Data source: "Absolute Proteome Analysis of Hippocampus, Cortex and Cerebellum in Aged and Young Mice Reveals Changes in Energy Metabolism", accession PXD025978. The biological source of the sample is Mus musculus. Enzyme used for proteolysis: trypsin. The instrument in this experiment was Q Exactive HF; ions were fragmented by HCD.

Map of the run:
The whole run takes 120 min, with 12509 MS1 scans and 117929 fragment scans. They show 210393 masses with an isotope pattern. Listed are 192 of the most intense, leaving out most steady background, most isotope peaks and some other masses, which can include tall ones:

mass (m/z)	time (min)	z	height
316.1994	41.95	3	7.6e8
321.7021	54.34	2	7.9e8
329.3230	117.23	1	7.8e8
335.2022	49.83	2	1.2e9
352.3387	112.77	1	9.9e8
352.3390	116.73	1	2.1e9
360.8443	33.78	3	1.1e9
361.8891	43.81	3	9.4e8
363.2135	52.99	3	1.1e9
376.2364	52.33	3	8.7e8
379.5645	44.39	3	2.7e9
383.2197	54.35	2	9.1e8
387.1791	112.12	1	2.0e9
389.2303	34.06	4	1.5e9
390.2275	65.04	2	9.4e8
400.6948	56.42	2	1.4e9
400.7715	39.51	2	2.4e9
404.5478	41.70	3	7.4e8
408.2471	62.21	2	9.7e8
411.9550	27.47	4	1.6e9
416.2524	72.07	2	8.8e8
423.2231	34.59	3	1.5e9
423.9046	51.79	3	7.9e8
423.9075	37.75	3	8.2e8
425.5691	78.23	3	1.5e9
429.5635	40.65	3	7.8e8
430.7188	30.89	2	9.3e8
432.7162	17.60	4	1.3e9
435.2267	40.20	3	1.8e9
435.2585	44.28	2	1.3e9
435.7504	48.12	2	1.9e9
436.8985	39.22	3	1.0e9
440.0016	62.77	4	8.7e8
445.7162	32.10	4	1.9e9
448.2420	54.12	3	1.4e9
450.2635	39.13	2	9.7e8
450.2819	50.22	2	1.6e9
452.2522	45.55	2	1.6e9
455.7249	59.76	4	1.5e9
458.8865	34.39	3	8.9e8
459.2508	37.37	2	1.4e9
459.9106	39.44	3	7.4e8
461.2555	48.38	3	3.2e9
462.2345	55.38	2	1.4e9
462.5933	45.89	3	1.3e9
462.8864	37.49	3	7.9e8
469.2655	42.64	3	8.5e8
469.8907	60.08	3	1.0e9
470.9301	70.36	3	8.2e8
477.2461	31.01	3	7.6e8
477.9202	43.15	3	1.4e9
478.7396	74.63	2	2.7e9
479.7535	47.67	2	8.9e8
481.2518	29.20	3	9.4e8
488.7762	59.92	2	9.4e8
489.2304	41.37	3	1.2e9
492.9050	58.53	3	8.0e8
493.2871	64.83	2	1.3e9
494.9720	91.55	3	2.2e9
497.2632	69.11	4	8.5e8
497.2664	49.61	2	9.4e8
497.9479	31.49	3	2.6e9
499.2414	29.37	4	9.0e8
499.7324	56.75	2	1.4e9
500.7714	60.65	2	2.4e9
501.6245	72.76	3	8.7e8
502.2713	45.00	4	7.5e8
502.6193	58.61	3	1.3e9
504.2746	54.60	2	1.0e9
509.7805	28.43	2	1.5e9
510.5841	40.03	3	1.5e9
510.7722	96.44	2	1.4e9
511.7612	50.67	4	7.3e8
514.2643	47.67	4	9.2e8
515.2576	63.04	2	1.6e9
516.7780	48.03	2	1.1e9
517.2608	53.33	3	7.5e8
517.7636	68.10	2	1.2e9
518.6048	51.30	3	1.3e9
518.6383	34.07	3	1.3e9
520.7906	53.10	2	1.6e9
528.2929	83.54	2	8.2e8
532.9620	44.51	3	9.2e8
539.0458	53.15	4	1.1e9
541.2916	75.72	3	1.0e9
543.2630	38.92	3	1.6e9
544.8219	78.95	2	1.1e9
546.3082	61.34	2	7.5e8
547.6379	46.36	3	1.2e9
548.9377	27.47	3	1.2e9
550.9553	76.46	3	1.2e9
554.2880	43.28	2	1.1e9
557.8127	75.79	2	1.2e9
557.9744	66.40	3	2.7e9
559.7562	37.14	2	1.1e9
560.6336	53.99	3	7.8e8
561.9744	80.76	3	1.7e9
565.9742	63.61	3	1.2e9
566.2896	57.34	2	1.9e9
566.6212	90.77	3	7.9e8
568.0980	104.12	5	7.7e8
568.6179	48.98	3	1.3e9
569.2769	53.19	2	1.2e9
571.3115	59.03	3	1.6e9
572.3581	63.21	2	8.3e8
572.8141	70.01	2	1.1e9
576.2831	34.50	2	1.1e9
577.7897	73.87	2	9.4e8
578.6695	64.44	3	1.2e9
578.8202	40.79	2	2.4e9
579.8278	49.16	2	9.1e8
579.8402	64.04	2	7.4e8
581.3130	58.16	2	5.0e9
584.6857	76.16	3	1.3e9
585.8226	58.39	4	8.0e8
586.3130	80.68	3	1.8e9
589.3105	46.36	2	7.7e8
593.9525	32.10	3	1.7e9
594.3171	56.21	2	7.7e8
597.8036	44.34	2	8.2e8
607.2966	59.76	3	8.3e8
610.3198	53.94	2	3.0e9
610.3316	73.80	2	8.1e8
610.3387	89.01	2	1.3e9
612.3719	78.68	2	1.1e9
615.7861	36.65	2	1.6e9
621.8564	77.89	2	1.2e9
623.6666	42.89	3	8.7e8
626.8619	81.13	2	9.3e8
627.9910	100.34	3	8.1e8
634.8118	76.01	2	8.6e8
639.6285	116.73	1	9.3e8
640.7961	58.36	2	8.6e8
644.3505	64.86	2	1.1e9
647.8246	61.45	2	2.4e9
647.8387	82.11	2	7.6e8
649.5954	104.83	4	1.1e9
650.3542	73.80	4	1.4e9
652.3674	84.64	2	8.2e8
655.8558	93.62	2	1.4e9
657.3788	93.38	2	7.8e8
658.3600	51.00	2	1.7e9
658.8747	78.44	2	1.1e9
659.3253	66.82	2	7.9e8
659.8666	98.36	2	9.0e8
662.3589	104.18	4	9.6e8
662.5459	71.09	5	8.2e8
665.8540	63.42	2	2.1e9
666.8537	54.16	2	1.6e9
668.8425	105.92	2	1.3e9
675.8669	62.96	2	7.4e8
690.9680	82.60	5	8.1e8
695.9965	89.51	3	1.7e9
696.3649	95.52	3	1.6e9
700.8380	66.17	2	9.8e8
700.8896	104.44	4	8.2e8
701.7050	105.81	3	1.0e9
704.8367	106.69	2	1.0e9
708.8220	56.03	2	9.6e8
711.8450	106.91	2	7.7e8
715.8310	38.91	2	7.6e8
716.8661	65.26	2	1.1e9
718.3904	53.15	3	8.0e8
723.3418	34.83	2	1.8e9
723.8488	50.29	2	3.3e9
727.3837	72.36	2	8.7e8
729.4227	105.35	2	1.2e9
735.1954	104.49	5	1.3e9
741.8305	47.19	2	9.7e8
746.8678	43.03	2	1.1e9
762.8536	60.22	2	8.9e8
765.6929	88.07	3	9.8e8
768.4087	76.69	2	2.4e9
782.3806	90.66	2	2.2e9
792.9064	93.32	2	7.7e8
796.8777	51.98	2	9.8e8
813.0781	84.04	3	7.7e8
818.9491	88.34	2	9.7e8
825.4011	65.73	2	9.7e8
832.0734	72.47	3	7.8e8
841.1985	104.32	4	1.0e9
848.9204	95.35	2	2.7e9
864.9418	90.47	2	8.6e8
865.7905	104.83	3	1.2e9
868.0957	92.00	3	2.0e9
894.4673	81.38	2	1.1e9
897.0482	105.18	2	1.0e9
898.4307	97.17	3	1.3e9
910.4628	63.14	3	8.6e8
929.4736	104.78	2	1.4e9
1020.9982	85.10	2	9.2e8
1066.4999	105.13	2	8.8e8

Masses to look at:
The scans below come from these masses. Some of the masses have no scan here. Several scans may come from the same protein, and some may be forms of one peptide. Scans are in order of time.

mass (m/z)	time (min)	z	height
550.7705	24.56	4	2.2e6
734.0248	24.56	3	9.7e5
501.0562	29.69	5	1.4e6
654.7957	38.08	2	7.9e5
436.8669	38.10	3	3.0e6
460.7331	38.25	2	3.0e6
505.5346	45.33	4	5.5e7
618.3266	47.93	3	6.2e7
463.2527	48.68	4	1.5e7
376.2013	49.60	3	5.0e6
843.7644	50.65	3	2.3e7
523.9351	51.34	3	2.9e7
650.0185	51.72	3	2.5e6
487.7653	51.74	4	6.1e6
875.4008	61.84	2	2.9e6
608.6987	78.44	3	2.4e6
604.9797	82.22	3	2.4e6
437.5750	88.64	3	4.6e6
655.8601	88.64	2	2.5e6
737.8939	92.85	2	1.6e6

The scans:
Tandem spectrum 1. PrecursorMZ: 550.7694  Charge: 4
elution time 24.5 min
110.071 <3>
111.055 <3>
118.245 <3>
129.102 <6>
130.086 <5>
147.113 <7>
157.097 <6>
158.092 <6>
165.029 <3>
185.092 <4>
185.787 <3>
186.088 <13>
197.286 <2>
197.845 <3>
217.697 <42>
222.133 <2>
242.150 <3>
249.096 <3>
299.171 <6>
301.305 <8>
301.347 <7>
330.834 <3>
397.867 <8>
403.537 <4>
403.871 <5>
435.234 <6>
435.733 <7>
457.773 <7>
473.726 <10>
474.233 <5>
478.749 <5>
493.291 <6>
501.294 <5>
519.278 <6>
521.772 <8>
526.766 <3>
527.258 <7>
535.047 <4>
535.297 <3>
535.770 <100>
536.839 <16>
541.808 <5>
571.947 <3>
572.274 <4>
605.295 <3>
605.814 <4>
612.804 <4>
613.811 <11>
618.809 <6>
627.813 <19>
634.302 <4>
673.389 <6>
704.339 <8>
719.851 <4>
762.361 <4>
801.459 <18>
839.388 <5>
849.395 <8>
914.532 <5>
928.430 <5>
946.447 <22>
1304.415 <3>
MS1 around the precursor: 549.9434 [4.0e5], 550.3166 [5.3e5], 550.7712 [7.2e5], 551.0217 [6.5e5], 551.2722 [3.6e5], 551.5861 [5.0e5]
Fragment assignments: y_1 +K (147.113), y_5 (519.278), y_6 +D (634.302), y_7 +Q (762.361), y_8 +S (849.395), y_9 +P (946.447), y_9²⁺ (473.726), b_7²⁺ (435.234), b_8²⁺ +S (478.749), b_9²⁺ +N (535.770), b_11²⁺ +PS (627.813), b_13²⁺ +PS (719.851), y_1-H2O (129.102), y_1-NH3 (130.086), y_9-H2O (928.430), b_9-H2O²⁺ (526.766), b_9-NH3²⁺ (527.258), b_11-H2O²⁺ (618.809), int. GV (157.097), int. PS (185.092)
Peptide candidates:
1) RDALREQSNPSPSQDTDGVK	0.90

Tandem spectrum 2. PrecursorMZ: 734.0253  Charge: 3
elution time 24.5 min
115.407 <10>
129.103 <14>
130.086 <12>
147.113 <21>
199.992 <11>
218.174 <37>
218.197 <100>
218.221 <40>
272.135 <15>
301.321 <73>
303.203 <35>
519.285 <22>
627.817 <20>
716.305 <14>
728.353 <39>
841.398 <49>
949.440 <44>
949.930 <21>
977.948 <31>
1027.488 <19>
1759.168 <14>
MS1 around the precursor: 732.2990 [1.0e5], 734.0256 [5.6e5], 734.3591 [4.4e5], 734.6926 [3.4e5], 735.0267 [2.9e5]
The same neutral mass as scan 1, in a different charge state and at about the same time. Shared peaks include that scan's b_11²⁺, y_1 and y_5.
Fragment assignments: y_1 +K (147.113), y_3 +GV (303.203), y_5 +TD (519.285), b_2 +RD (272.135), b_11²⁺ (627.817), b_15²⁺ (841.398), b_17²⁺ +TD (949.440), b_18²⁺ +G (977.948), b_19²⁺ +V (1027.488), y_1-H2O (129.103), y_1-NH3 (130.086), precursor-NH3³⁺ (728.353)
Peptide candidates:
1) RDALREQSNPSPSQDTDGVK	0.90

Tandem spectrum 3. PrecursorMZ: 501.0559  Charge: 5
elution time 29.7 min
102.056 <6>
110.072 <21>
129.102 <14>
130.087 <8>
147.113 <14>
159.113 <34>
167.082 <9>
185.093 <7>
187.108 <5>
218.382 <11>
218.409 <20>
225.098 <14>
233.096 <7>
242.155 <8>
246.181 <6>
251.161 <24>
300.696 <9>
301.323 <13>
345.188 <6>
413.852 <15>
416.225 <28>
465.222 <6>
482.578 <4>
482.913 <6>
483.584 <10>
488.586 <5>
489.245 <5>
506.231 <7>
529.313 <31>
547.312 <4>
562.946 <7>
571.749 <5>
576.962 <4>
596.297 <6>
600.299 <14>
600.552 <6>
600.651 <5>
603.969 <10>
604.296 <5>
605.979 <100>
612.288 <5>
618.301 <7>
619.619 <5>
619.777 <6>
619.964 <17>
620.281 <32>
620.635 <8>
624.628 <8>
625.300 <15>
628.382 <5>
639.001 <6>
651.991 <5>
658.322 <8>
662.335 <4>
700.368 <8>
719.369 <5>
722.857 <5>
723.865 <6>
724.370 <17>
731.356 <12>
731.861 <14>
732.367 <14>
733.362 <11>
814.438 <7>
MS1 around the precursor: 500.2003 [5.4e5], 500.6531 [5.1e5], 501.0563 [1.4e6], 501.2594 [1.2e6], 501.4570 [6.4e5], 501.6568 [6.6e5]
Fragment assignments: no ion series assigned
Peptide candidates: unassigned

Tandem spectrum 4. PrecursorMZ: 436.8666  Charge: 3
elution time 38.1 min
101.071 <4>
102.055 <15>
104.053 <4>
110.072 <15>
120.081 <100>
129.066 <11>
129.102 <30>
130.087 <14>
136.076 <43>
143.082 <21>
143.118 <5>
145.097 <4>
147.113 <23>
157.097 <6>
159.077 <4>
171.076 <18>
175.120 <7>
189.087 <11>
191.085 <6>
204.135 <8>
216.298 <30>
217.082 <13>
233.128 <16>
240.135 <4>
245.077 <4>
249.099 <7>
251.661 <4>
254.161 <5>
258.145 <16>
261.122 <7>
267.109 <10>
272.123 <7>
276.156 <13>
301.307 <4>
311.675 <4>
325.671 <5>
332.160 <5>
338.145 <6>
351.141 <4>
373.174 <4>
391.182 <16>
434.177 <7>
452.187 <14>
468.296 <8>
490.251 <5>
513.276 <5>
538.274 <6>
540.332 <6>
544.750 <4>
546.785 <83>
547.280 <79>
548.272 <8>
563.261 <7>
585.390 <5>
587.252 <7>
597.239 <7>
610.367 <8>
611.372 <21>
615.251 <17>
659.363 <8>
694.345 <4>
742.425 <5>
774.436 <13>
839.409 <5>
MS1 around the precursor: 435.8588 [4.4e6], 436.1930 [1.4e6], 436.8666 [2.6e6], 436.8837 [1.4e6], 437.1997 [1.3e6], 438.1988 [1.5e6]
Fragment assignments: y_1 +K (147.113), y_2 +E (276.156), y_3 +D (391.182), y_4 +V (490.251), y_5 +G (547.280), y_6 +F (694.345), b_2 +EH (267.109), b_3 +A (338.145), b_4 +N (452.187), b_5 +Y (615.251), y_1-H2O (129.102), y_1-NH3 (130.087), y_2-H2O (258.145), y_3-H2O (373.174), b_2-H2O (249.099), b_4-H2O (434.177), b_5-H2O (597.239), a_1 (102.055), int. GV (157.097), int. DE-CO (217.082), int. DE (245.077), int. GVD (272.123), immonium H (110.072), immonium F (120.081), immonium Y (136.076)
Peptide candidates:
1) EHANYFGVDEK	0.99

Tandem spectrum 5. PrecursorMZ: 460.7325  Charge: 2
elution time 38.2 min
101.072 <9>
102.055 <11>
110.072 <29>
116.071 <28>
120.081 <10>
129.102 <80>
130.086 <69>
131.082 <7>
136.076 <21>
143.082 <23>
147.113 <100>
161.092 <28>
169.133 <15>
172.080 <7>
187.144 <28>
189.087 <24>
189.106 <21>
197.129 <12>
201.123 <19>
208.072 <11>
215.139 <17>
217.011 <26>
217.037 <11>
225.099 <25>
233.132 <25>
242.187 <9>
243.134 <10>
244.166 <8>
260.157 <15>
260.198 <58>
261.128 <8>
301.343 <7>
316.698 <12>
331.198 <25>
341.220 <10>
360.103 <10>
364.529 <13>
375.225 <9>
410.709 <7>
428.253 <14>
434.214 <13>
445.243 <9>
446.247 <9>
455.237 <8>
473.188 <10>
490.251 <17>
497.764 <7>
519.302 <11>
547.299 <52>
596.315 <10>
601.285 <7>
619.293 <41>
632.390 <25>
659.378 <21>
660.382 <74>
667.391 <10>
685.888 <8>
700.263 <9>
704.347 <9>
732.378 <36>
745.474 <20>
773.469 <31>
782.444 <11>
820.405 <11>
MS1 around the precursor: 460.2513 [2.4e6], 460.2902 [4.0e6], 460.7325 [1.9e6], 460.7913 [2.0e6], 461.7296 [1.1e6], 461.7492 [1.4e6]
Fragment assignments: y_1 +K (147.113), y_2 +L (260.198), y_3 +D (375.225), y_4 +D (490.251), y_5 +E (619.293), y_6 +I (732.378), b_2 +ST (189.087), y_1-H2O (129.102), y_1-NH3 (130.086), y_2-H2O (242.187), y_5-H2O (601.285), a_2 (161.092), int. EDD (360.103), int. IEDD (473.188), immonium E (102.055)
Peptide candidates:
1) STIEDDLK	0.98

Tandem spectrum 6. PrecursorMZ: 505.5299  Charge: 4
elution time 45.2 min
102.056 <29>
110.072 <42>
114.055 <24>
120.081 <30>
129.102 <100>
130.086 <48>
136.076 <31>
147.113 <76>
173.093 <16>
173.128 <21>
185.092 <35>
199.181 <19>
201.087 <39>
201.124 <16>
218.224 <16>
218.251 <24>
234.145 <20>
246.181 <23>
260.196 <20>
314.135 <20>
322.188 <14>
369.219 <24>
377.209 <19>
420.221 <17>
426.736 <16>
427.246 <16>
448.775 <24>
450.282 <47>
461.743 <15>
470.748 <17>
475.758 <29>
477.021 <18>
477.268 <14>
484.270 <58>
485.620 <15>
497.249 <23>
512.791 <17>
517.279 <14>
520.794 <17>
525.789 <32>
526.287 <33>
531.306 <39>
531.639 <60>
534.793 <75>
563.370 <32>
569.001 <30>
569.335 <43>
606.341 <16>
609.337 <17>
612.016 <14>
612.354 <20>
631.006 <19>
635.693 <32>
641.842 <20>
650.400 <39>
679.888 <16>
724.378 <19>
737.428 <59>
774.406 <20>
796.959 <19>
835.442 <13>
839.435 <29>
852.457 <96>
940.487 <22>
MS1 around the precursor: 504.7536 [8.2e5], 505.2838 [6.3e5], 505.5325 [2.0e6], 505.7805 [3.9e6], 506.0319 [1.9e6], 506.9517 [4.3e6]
Fragment assignments: y_1 +K (147.113), y_3 +FR (450.282), y_4 +I (563.370), y_5 +S (650.400), y_6 +S (737.428), y_6²⁺ (369.219), y_7 +D (852.457), y_7²⁺ (426.736), y_18³⁺ (631.006), b_10²⁺ (484.270), b_11²⁺ +T (534.793), b_13²⁺ +VD (641.842), y_1-H2O (129.102), y_1-NH3 (130.086), y_16-NH3²⁺ (839.435), b_10-NH3²⁺ (475.758), b_11-H2O²⁺ (525.789), int. TV-CO (173.128), int. TV (201.124), immonium F (120.081), b_11-H2O²⁺ M+1 (526.287)
Peptide candidates:
1) KPVRGLGSGDTVDSSIFRK	0.99

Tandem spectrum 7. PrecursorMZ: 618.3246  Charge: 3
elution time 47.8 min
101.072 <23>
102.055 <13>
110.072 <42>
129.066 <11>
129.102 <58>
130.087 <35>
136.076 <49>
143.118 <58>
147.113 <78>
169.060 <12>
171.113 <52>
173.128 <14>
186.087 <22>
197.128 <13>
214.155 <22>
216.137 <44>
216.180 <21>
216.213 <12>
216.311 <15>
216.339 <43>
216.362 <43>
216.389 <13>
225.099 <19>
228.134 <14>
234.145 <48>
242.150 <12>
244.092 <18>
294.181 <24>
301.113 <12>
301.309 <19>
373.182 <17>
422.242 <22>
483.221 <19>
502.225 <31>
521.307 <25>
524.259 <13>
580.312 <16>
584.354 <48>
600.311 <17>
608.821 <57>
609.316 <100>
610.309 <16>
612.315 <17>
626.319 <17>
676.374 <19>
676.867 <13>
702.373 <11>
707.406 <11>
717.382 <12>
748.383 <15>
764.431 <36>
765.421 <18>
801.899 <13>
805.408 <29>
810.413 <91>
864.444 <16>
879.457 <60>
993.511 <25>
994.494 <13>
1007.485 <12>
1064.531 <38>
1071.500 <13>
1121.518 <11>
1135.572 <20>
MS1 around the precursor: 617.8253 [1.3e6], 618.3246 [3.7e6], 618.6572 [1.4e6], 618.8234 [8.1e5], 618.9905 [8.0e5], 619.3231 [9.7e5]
Fragment assignments: y_1 +K (147.113), y_2 +S (234.145), y_12²⁺ (676.374), b_3 +RTD (373.182), b_4 +E (502.225), b_10²⁺ (580.312), b_12²⁺ +PF (702.373), b_14²⁺ +TD (810.413), y_1-H2O (129.102), y_1-NH3 (130.087), y_2-H2O (216.137), b_14-NH3²⁺ (801.899), precursor-H2O³⁺ (612.315), immonium E (102.055)
Peptide candidates:
1) RTDEPPPRPLPFTDSK	0.90
Apparently also in the isolation window: VAGQDGSVVQFK [z=2] - b_2 (171.113), b_3 (228.134), y_2 (294.181), y_3 (422.242), y_4 (521.307), y_6 (707.406), y_7 (764.431), y_8 (879.457), y_10 (1064.531), y_11 (1135.572)

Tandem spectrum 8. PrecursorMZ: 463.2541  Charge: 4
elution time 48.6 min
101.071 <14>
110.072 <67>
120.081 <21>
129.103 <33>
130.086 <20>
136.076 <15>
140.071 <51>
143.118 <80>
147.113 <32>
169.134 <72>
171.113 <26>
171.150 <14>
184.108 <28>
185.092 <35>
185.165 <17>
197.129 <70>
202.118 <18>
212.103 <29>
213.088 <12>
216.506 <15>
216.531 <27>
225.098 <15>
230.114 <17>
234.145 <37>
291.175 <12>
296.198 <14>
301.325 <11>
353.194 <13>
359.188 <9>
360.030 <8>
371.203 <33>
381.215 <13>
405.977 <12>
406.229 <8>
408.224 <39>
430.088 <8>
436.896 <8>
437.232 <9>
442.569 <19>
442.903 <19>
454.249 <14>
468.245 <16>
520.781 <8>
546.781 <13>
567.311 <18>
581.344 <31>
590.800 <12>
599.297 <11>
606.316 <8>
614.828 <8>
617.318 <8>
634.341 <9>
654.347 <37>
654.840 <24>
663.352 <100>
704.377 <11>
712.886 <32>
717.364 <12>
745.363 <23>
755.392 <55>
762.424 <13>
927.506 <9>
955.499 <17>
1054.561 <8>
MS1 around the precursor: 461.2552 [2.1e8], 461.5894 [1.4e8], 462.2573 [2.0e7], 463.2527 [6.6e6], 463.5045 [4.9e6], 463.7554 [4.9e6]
Fragment assignments: y_1 +K (147.113), y_2 +S (234.145), y_3 +H (371.203), y_5 +PL (581.344), y_5²⁺ (291.175), y_10²⁺ (614.828), y_11²⁺ +P (663.352), y_11³⁺ (442.569), y_12²⁺ +V (712.886), y_13²⁺ +V (762.424), y_14⁴⁺ +P (405.977), b_2 +QT (230.114), b_9 (1054.561), y_1-H2O (129.103), y_1-NH3 (130.086), y_3-H2O (353.194), y_10-NH3²⁺ (606.316), y_11-H2O²⁺ (654.347), y_11-NH3²⁺ (654.840), y_12-NH3²⁺ (704.377), b_2-H2O (212.103), b_2-NH3 (213.088), b_4-H2O (408.224), a_1 (101.071), a_2 (202.118), int. PV-CO (169.134), int. PV (197.129), int. HS (225.098), int. PVV (296.198), int. PFRESQ (745.363), immonium H (110.072), immonium F (120.081), y_14⁴⁺ M+1 (406.229), y_11³⁺ M+1 (442.903)
Peptide candidates:
1) QTPVVPFRESQPLHSK	0.99

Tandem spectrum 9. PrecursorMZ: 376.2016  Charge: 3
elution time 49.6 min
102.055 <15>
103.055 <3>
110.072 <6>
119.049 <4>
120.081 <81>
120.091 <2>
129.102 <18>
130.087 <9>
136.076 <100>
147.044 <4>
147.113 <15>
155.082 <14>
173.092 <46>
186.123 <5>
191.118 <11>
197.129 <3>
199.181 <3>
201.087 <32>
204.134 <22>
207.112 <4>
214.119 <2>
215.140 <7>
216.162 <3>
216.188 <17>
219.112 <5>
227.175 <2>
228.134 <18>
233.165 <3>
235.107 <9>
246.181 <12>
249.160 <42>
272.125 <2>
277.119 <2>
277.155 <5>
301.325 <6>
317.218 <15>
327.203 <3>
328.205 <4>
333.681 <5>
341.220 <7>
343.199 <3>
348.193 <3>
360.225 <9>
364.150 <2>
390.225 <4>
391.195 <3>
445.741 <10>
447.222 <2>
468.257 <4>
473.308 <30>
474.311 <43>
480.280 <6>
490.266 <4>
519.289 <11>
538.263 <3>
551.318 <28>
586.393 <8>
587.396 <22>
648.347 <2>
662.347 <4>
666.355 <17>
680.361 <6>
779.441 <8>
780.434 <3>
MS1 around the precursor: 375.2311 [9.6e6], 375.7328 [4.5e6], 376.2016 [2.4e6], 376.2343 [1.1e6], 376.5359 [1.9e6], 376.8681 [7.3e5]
Fragment assignments: y_1 +K (147.113), y_4 +SRE (519.289), y_5 +F (666.355), y_5²⁺ (333.681), y_6 +L (779.441), y_6²⁺ (390.225), y_8²⁺ +AE (490.266), b_2 +FA (219.112), y_1-H2O (129.102), y_1-NH3 (130.087), y_5-H2O (648.347), y_7-H2O²⁺ (445.741), a_2 (191.118), int. LFS (348.193), immonium E (102.055), immonium F (120.081)
Peptide candidates:
1) FAELFSREK	0.99

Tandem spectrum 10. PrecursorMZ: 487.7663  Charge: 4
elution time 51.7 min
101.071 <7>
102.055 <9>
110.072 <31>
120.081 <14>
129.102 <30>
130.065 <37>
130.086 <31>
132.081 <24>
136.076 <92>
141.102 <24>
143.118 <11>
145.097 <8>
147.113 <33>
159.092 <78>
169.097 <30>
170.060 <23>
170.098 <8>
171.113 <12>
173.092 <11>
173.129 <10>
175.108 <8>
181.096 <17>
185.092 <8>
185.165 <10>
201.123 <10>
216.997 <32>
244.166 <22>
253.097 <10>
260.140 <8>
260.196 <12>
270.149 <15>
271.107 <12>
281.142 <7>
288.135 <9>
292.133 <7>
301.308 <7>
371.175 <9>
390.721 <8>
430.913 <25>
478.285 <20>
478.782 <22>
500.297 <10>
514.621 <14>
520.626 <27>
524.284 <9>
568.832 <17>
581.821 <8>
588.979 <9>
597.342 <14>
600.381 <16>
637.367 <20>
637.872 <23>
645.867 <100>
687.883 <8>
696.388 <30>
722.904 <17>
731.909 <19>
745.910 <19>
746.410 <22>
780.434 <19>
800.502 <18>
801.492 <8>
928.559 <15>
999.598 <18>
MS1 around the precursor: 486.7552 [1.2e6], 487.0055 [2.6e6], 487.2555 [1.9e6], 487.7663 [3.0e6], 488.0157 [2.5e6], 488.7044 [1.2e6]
Fragment assignments: y_1 +K (147.113), y_2 +P (244.166), y_5 +SRL (600.381), y_7 +SL (800.502), y_8 +Q (928.559), y_9 +A (999.598), y_9²⁺ (500.297), y_10²⁺ +H (568.832), y_11²⁺ +G (597.342), y_12²⁺ +P (645.867), y_12³⁺ (430.913), y_13²⁺ +T (696.388), y_14²⁺ +A (731.909), y_15²⁺ +P (780.434), y_15³⁺ (520.626), y_15⁴⁺ (390.721), b_2 +WT (288.135), y_1-H2O (129.102), y_1-NH3 (130.086), y_13-NH3²⁺ (687.883), y_14-H2O²⁺ (722.904), b_3-H2O (371.175), a_2 (260.140), int. PA-CO (141.102), int. AT-CO (145.097), int. PA (169.097), int. AT (173.092), int. SL-CO (173.129), int. SL (201.123), immonium Q (101.071), immonium H (110.072), immonium W (159.092)
Peptide candidates:
1) WTTPATPGHAQSLSRLPK	0.99

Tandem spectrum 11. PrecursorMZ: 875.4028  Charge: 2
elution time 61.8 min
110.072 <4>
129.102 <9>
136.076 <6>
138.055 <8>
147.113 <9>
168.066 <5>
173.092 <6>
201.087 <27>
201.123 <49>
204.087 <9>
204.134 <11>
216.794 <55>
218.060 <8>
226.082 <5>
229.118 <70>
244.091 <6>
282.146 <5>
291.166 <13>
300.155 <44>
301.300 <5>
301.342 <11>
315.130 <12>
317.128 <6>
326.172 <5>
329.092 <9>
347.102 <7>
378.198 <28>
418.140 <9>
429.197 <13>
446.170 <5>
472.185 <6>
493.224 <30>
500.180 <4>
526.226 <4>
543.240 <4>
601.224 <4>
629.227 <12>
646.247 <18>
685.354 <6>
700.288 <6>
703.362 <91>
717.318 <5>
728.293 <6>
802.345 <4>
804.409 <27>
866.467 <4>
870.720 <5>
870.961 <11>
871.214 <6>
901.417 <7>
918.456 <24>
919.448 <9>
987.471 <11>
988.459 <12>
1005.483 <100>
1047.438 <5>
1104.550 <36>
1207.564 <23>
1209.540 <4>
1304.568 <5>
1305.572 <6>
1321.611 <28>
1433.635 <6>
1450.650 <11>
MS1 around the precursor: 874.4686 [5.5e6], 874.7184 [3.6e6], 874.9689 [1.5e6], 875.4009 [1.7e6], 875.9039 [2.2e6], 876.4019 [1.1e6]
Fragment assignments: y_1 +K (147.113), y_2 +G (204.134), y_3 +S (291.166), y_4 +S (378.198), y_5 +D (493.224), y_7 +PI (703.362), y_8 +T (804.409), y_9 +N (918.456), y_10 +S (1005.483), y_11 +V (1104.550), y_12 +C (1207.564), y_13 +N (1321.611), y_14 +E (1450.650), b_2 +DL (229.118), b_3 +A (300.155), b_4 +E (429.197), b_5 +N (543.240), b_6 +C (646.247), b_10 (1047.438), y_1-H2O (129.102), y_7-H2O (685.354), y_9-NH3 (901.417), y_10-H2O (987.471), y_10-NH3 (988.459), y_13-NH3 (1304.568), y_14-NH3²⁺ (717.318), b_3-H2O (282.146), b_6-NH3 (629.227), b_7-NH3 (728.293), a_2 (201.123), int. AE-CO (173.092), int. AE (201.087), int. NC (218.060), int. EN-H2O (226.082), int. EN (244.091), int. AEN (315.130), int. NCV (317.128), int. PID (326.172), int. ENC-H2O (329.092), int. ENC (347.102), int. AENC (418.140), int. ENCV (446.170), y_13-NH3 M+1 (1305.572)
Peptide candidates:
1) DLAENCVSNTPIDSSGK	0.99

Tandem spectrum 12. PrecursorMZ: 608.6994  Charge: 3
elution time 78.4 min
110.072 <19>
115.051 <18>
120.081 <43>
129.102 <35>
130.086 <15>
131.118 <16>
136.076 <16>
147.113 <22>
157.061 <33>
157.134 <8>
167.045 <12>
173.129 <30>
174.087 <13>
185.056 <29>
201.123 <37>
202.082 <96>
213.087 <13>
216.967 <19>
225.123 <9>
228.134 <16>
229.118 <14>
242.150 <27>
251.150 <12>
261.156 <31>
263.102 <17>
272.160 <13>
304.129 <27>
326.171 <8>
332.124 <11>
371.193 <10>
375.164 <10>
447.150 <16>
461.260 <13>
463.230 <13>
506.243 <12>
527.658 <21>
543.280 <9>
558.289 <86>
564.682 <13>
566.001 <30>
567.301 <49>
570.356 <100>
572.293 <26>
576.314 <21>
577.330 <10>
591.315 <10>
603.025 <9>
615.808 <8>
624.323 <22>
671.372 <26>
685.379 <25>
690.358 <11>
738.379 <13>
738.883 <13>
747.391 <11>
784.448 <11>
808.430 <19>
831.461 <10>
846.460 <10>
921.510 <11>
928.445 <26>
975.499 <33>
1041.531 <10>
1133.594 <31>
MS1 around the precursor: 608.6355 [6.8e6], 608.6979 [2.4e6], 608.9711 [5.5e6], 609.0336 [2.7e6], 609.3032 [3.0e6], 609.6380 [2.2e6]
Fragment assignments: no ion series assigned
Peptide candidates: unidentified
Part of the spectrum fits: SNFDLNPDLHLPAENK [z=3] - y_1 (147.113), b_2 (202.082), y_2 (261.156), y_5 (558.289), y_6 (671.372), y_7 (808.430), y_8 (921.510), y_10 (1133.594)

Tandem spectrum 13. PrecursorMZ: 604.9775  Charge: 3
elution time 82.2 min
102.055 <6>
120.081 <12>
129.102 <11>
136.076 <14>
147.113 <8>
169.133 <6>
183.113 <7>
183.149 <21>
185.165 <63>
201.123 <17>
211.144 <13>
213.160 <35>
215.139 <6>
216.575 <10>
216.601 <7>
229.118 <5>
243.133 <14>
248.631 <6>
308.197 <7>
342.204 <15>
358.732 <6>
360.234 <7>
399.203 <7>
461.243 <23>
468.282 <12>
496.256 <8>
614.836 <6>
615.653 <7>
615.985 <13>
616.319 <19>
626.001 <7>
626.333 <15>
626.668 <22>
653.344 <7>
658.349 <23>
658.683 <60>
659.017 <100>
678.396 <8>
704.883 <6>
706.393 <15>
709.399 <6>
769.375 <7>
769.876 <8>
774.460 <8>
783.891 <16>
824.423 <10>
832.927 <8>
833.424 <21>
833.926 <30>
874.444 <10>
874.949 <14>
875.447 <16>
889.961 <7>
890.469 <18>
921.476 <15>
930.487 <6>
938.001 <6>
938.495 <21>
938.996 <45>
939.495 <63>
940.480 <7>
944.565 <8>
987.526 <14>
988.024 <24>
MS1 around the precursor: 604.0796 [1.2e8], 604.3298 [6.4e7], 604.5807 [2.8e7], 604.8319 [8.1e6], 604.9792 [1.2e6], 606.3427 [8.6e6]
Fragment assignments: y_1 +K (147.113), y_6 (709.399), y_7 +N[+0.9840] (824.423), y_8 +P (921.476), y_8²⁺ (461.243), y_11²⁺ +PPI (614.836), y_1-H2O (129.102), b_9-H2O (874.444), immonium F (120.081)
Peptide candidates:
1) DAPPFGPPIPN[+0.9840]GTTFRK	0.75

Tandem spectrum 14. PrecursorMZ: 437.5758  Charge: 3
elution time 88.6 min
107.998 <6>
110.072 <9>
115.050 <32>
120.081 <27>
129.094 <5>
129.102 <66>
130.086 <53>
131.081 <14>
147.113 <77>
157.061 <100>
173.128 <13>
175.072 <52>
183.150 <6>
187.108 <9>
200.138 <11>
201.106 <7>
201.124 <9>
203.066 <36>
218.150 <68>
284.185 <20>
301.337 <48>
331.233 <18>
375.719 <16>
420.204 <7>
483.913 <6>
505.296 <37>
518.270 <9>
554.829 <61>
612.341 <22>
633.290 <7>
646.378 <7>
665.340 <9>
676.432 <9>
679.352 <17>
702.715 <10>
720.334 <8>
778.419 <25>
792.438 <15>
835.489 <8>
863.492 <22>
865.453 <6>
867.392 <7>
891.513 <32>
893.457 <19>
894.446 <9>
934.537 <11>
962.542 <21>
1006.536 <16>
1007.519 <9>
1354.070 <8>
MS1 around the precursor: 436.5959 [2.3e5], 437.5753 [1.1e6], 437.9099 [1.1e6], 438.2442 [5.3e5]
Fragment assignments: y_1 +K (147.113), y_2 +A (218.150), y_3 +L (331.233), y_8²⁺ (505.296), y_9²⁺ +V (554.829), y_10²⁺ +D (612.341), b_2 +SD (203.066), b_6 (720.334), b_7 +F (867.392), y_1-H2O (129.102), y_1-NH3 (130.086), y_2-H2O (200.138), y_2-NH3 (201.124), a_2 (175.072), int. DVFR (518.270), immonium F (120.081)
Peptide candidates:
1) SDVFRDFLLAK	0.99

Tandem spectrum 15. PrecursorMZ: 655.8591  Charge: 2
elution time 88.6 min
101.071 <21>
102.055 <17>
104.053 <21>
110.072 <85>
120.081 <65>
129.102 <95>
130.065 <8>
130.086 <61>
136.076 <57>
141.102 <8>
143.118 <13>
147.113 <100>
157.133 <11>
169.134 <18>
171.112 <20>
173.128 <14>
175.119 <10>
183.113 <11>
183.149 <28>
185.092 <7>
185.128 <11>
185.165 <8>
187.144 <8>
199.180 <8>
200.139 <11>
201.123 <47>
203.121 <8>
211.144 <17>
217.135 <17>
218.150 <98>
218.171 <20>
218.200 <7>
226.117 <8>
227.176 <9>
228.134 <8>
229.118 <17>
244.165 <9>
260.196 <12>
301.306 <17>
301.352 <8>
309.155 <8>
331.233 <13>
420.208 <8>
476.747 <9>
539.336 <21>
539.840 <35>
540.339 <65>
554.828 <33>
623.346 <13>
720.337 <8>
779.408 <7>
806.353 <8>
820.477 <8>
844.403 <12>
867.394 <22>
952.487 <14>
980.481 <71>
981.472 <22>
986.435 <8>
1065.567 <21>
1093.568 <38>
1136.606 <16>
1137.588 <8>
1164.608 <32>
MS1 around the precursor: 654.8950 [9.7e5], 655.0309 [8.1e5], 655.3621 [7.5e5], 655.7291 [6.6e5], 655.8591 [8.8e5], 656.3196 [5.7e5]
The same neutral mass as scan 14, at another charge and at about the same time. Recurring here: scan 14's b_6, b_7, y_1, y_2, y_3 and y_9²⁺.
Fragment assignments: y_1 +K (147.113), y_2 +A (218.150), y_3 +L (331.233), y_9²⁺ (554.828), b_6 (720.337), b_7 +F (867.394), b_8 +L (980.481), b_9 +L (1093.568), b_10 +A (1164.608), y_1-H2O (129.102), y_1-NH3 (130.086), y_2-H2O (200.139), y_2-NH3 (201.123), a_8 (952.487), a_9 (1065.567), a_10 (1136.606), immonium F (120.081)
Peptide candidates:
1) SDVFRDFLLAK	0.99

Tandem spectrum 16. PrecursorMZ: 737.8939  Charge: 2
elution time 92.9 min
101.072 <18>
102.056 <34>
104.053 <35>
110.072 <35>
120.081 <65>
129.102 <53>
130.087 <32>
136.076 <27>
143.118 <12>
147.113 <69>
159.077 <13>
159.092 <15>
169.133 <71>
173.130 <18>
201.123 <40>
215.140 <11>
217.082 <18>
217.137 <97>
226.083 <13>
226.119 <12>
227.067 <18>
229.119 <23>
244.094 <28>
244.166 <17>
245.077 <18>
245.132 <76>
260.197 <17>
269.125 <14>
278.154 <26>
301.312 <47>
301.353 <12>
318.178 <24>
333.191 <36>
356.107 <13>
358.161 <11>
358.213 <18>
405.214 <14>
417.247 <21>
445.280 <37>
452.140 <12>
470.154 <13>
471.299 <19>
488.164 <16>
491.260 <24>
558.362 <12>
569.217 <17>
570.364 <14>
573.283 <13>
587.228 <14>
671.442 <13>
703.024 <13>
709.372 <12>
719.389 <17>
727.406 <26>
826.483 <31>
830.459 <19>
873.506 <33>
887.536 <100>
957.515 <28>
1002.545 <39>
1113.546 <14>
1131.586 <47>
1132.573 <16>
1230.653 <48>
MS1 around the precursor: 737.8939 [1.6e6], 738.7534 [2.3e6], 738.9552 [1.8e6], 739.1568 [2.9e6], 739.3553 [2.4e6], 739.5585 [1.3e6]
Fragment assignments: y_1 +K (147.113), y_2 +L (260.197), y_4 +GQ (445.280), y_5 +L (558.362), y_6 +L (671.442), y_8 +SD (873.506), y_9 +E (1002.545), y_10 +E (1131.586), y_11 +V (1230.653), b_2 +LM (245.132), y_1-H2O (129.102), y_1-NH3 (130.087), a_2 (217.137), int. VEE (358.161), immonium Q (101.072), immonium E (102.056), immonium M (104.053)
Peptide candidates:
1) LMVEESDLLGQLK	0.99
Apparently also in the isolation window: EDENVPFLLVGNK [z=2] - b_2 (245.077), y_3 (318.178), y_4 (417.247), b_4 (488.164), b_5 (587.228), y_8 (887.536)

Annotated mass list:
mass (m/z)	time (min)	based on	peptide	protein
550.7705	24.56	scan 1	RDALREQSNPSPSQDTDGVK	Sipa1l3
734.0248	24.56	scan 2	RDALREQSNPSPSQDTDGVK	Sipa1l3
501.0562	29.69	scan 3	unknown	-
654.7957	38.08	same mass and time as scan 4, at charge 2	EHANYFGVDEK	Sipa1l3
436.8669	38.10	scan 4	EHANYFGVDEK	Sipa1l3
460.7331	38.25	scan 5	STIEDDLK	Sipa1l3 (or a close relative)
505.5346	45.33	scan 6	KPVRGLGSGDTVDSSIFRK	Sipa1l3
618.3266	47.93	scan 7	RTDEPPPRPLPFTDSK	Sipa1l3
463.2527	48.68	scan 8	QTPVVPFRESQPLHSK	Sipa1l3
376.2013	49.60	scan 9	FAELFSREK	Sipa1l3
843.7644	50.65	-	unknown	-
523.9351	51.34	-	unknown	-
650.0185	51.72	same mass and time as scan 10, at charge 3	WTTPATPGHAQSLSRLPK	Sipa1l3
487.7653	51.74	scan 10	WTTPATPGHAQSLSRLPK	Sipa1l3
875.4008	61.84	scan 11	DLAENCVSNTPIDSSGK	Sipa1l3
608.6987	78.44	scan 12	unknown	-
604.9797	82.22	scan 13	DAPPFGPPIPN[+0.9840]GTTFRK (uncertain)	Sipa1l3, if the peptide is right
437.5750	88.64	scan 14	SDVFRDFLLAK	Sipa1l3
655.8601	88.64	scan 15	SDVFRDFLLAK	Sipa1l3
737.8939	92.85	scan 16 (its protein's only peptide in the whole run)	LMVEESDLLGQLK	Tubgcp4 (rests on one peptide)

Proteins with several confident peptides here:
- Scans 1, 2, 4, 5, 6, 7, 8, 9, 10, 11, 14 and 15: 10 peptides of Signal-induced proliferation-associated 1-like protein 3 (Sipa1l3, G3X9J0). These scans cover residues 84-103, 279-297, 506-516, 783-793, 821-837, 1092-1125, 1455-1470, 1502-1509 and 1765-1773 of its 1776 residues. 1 of the peptides could also come from a close relative. Scan 13 may belong here too.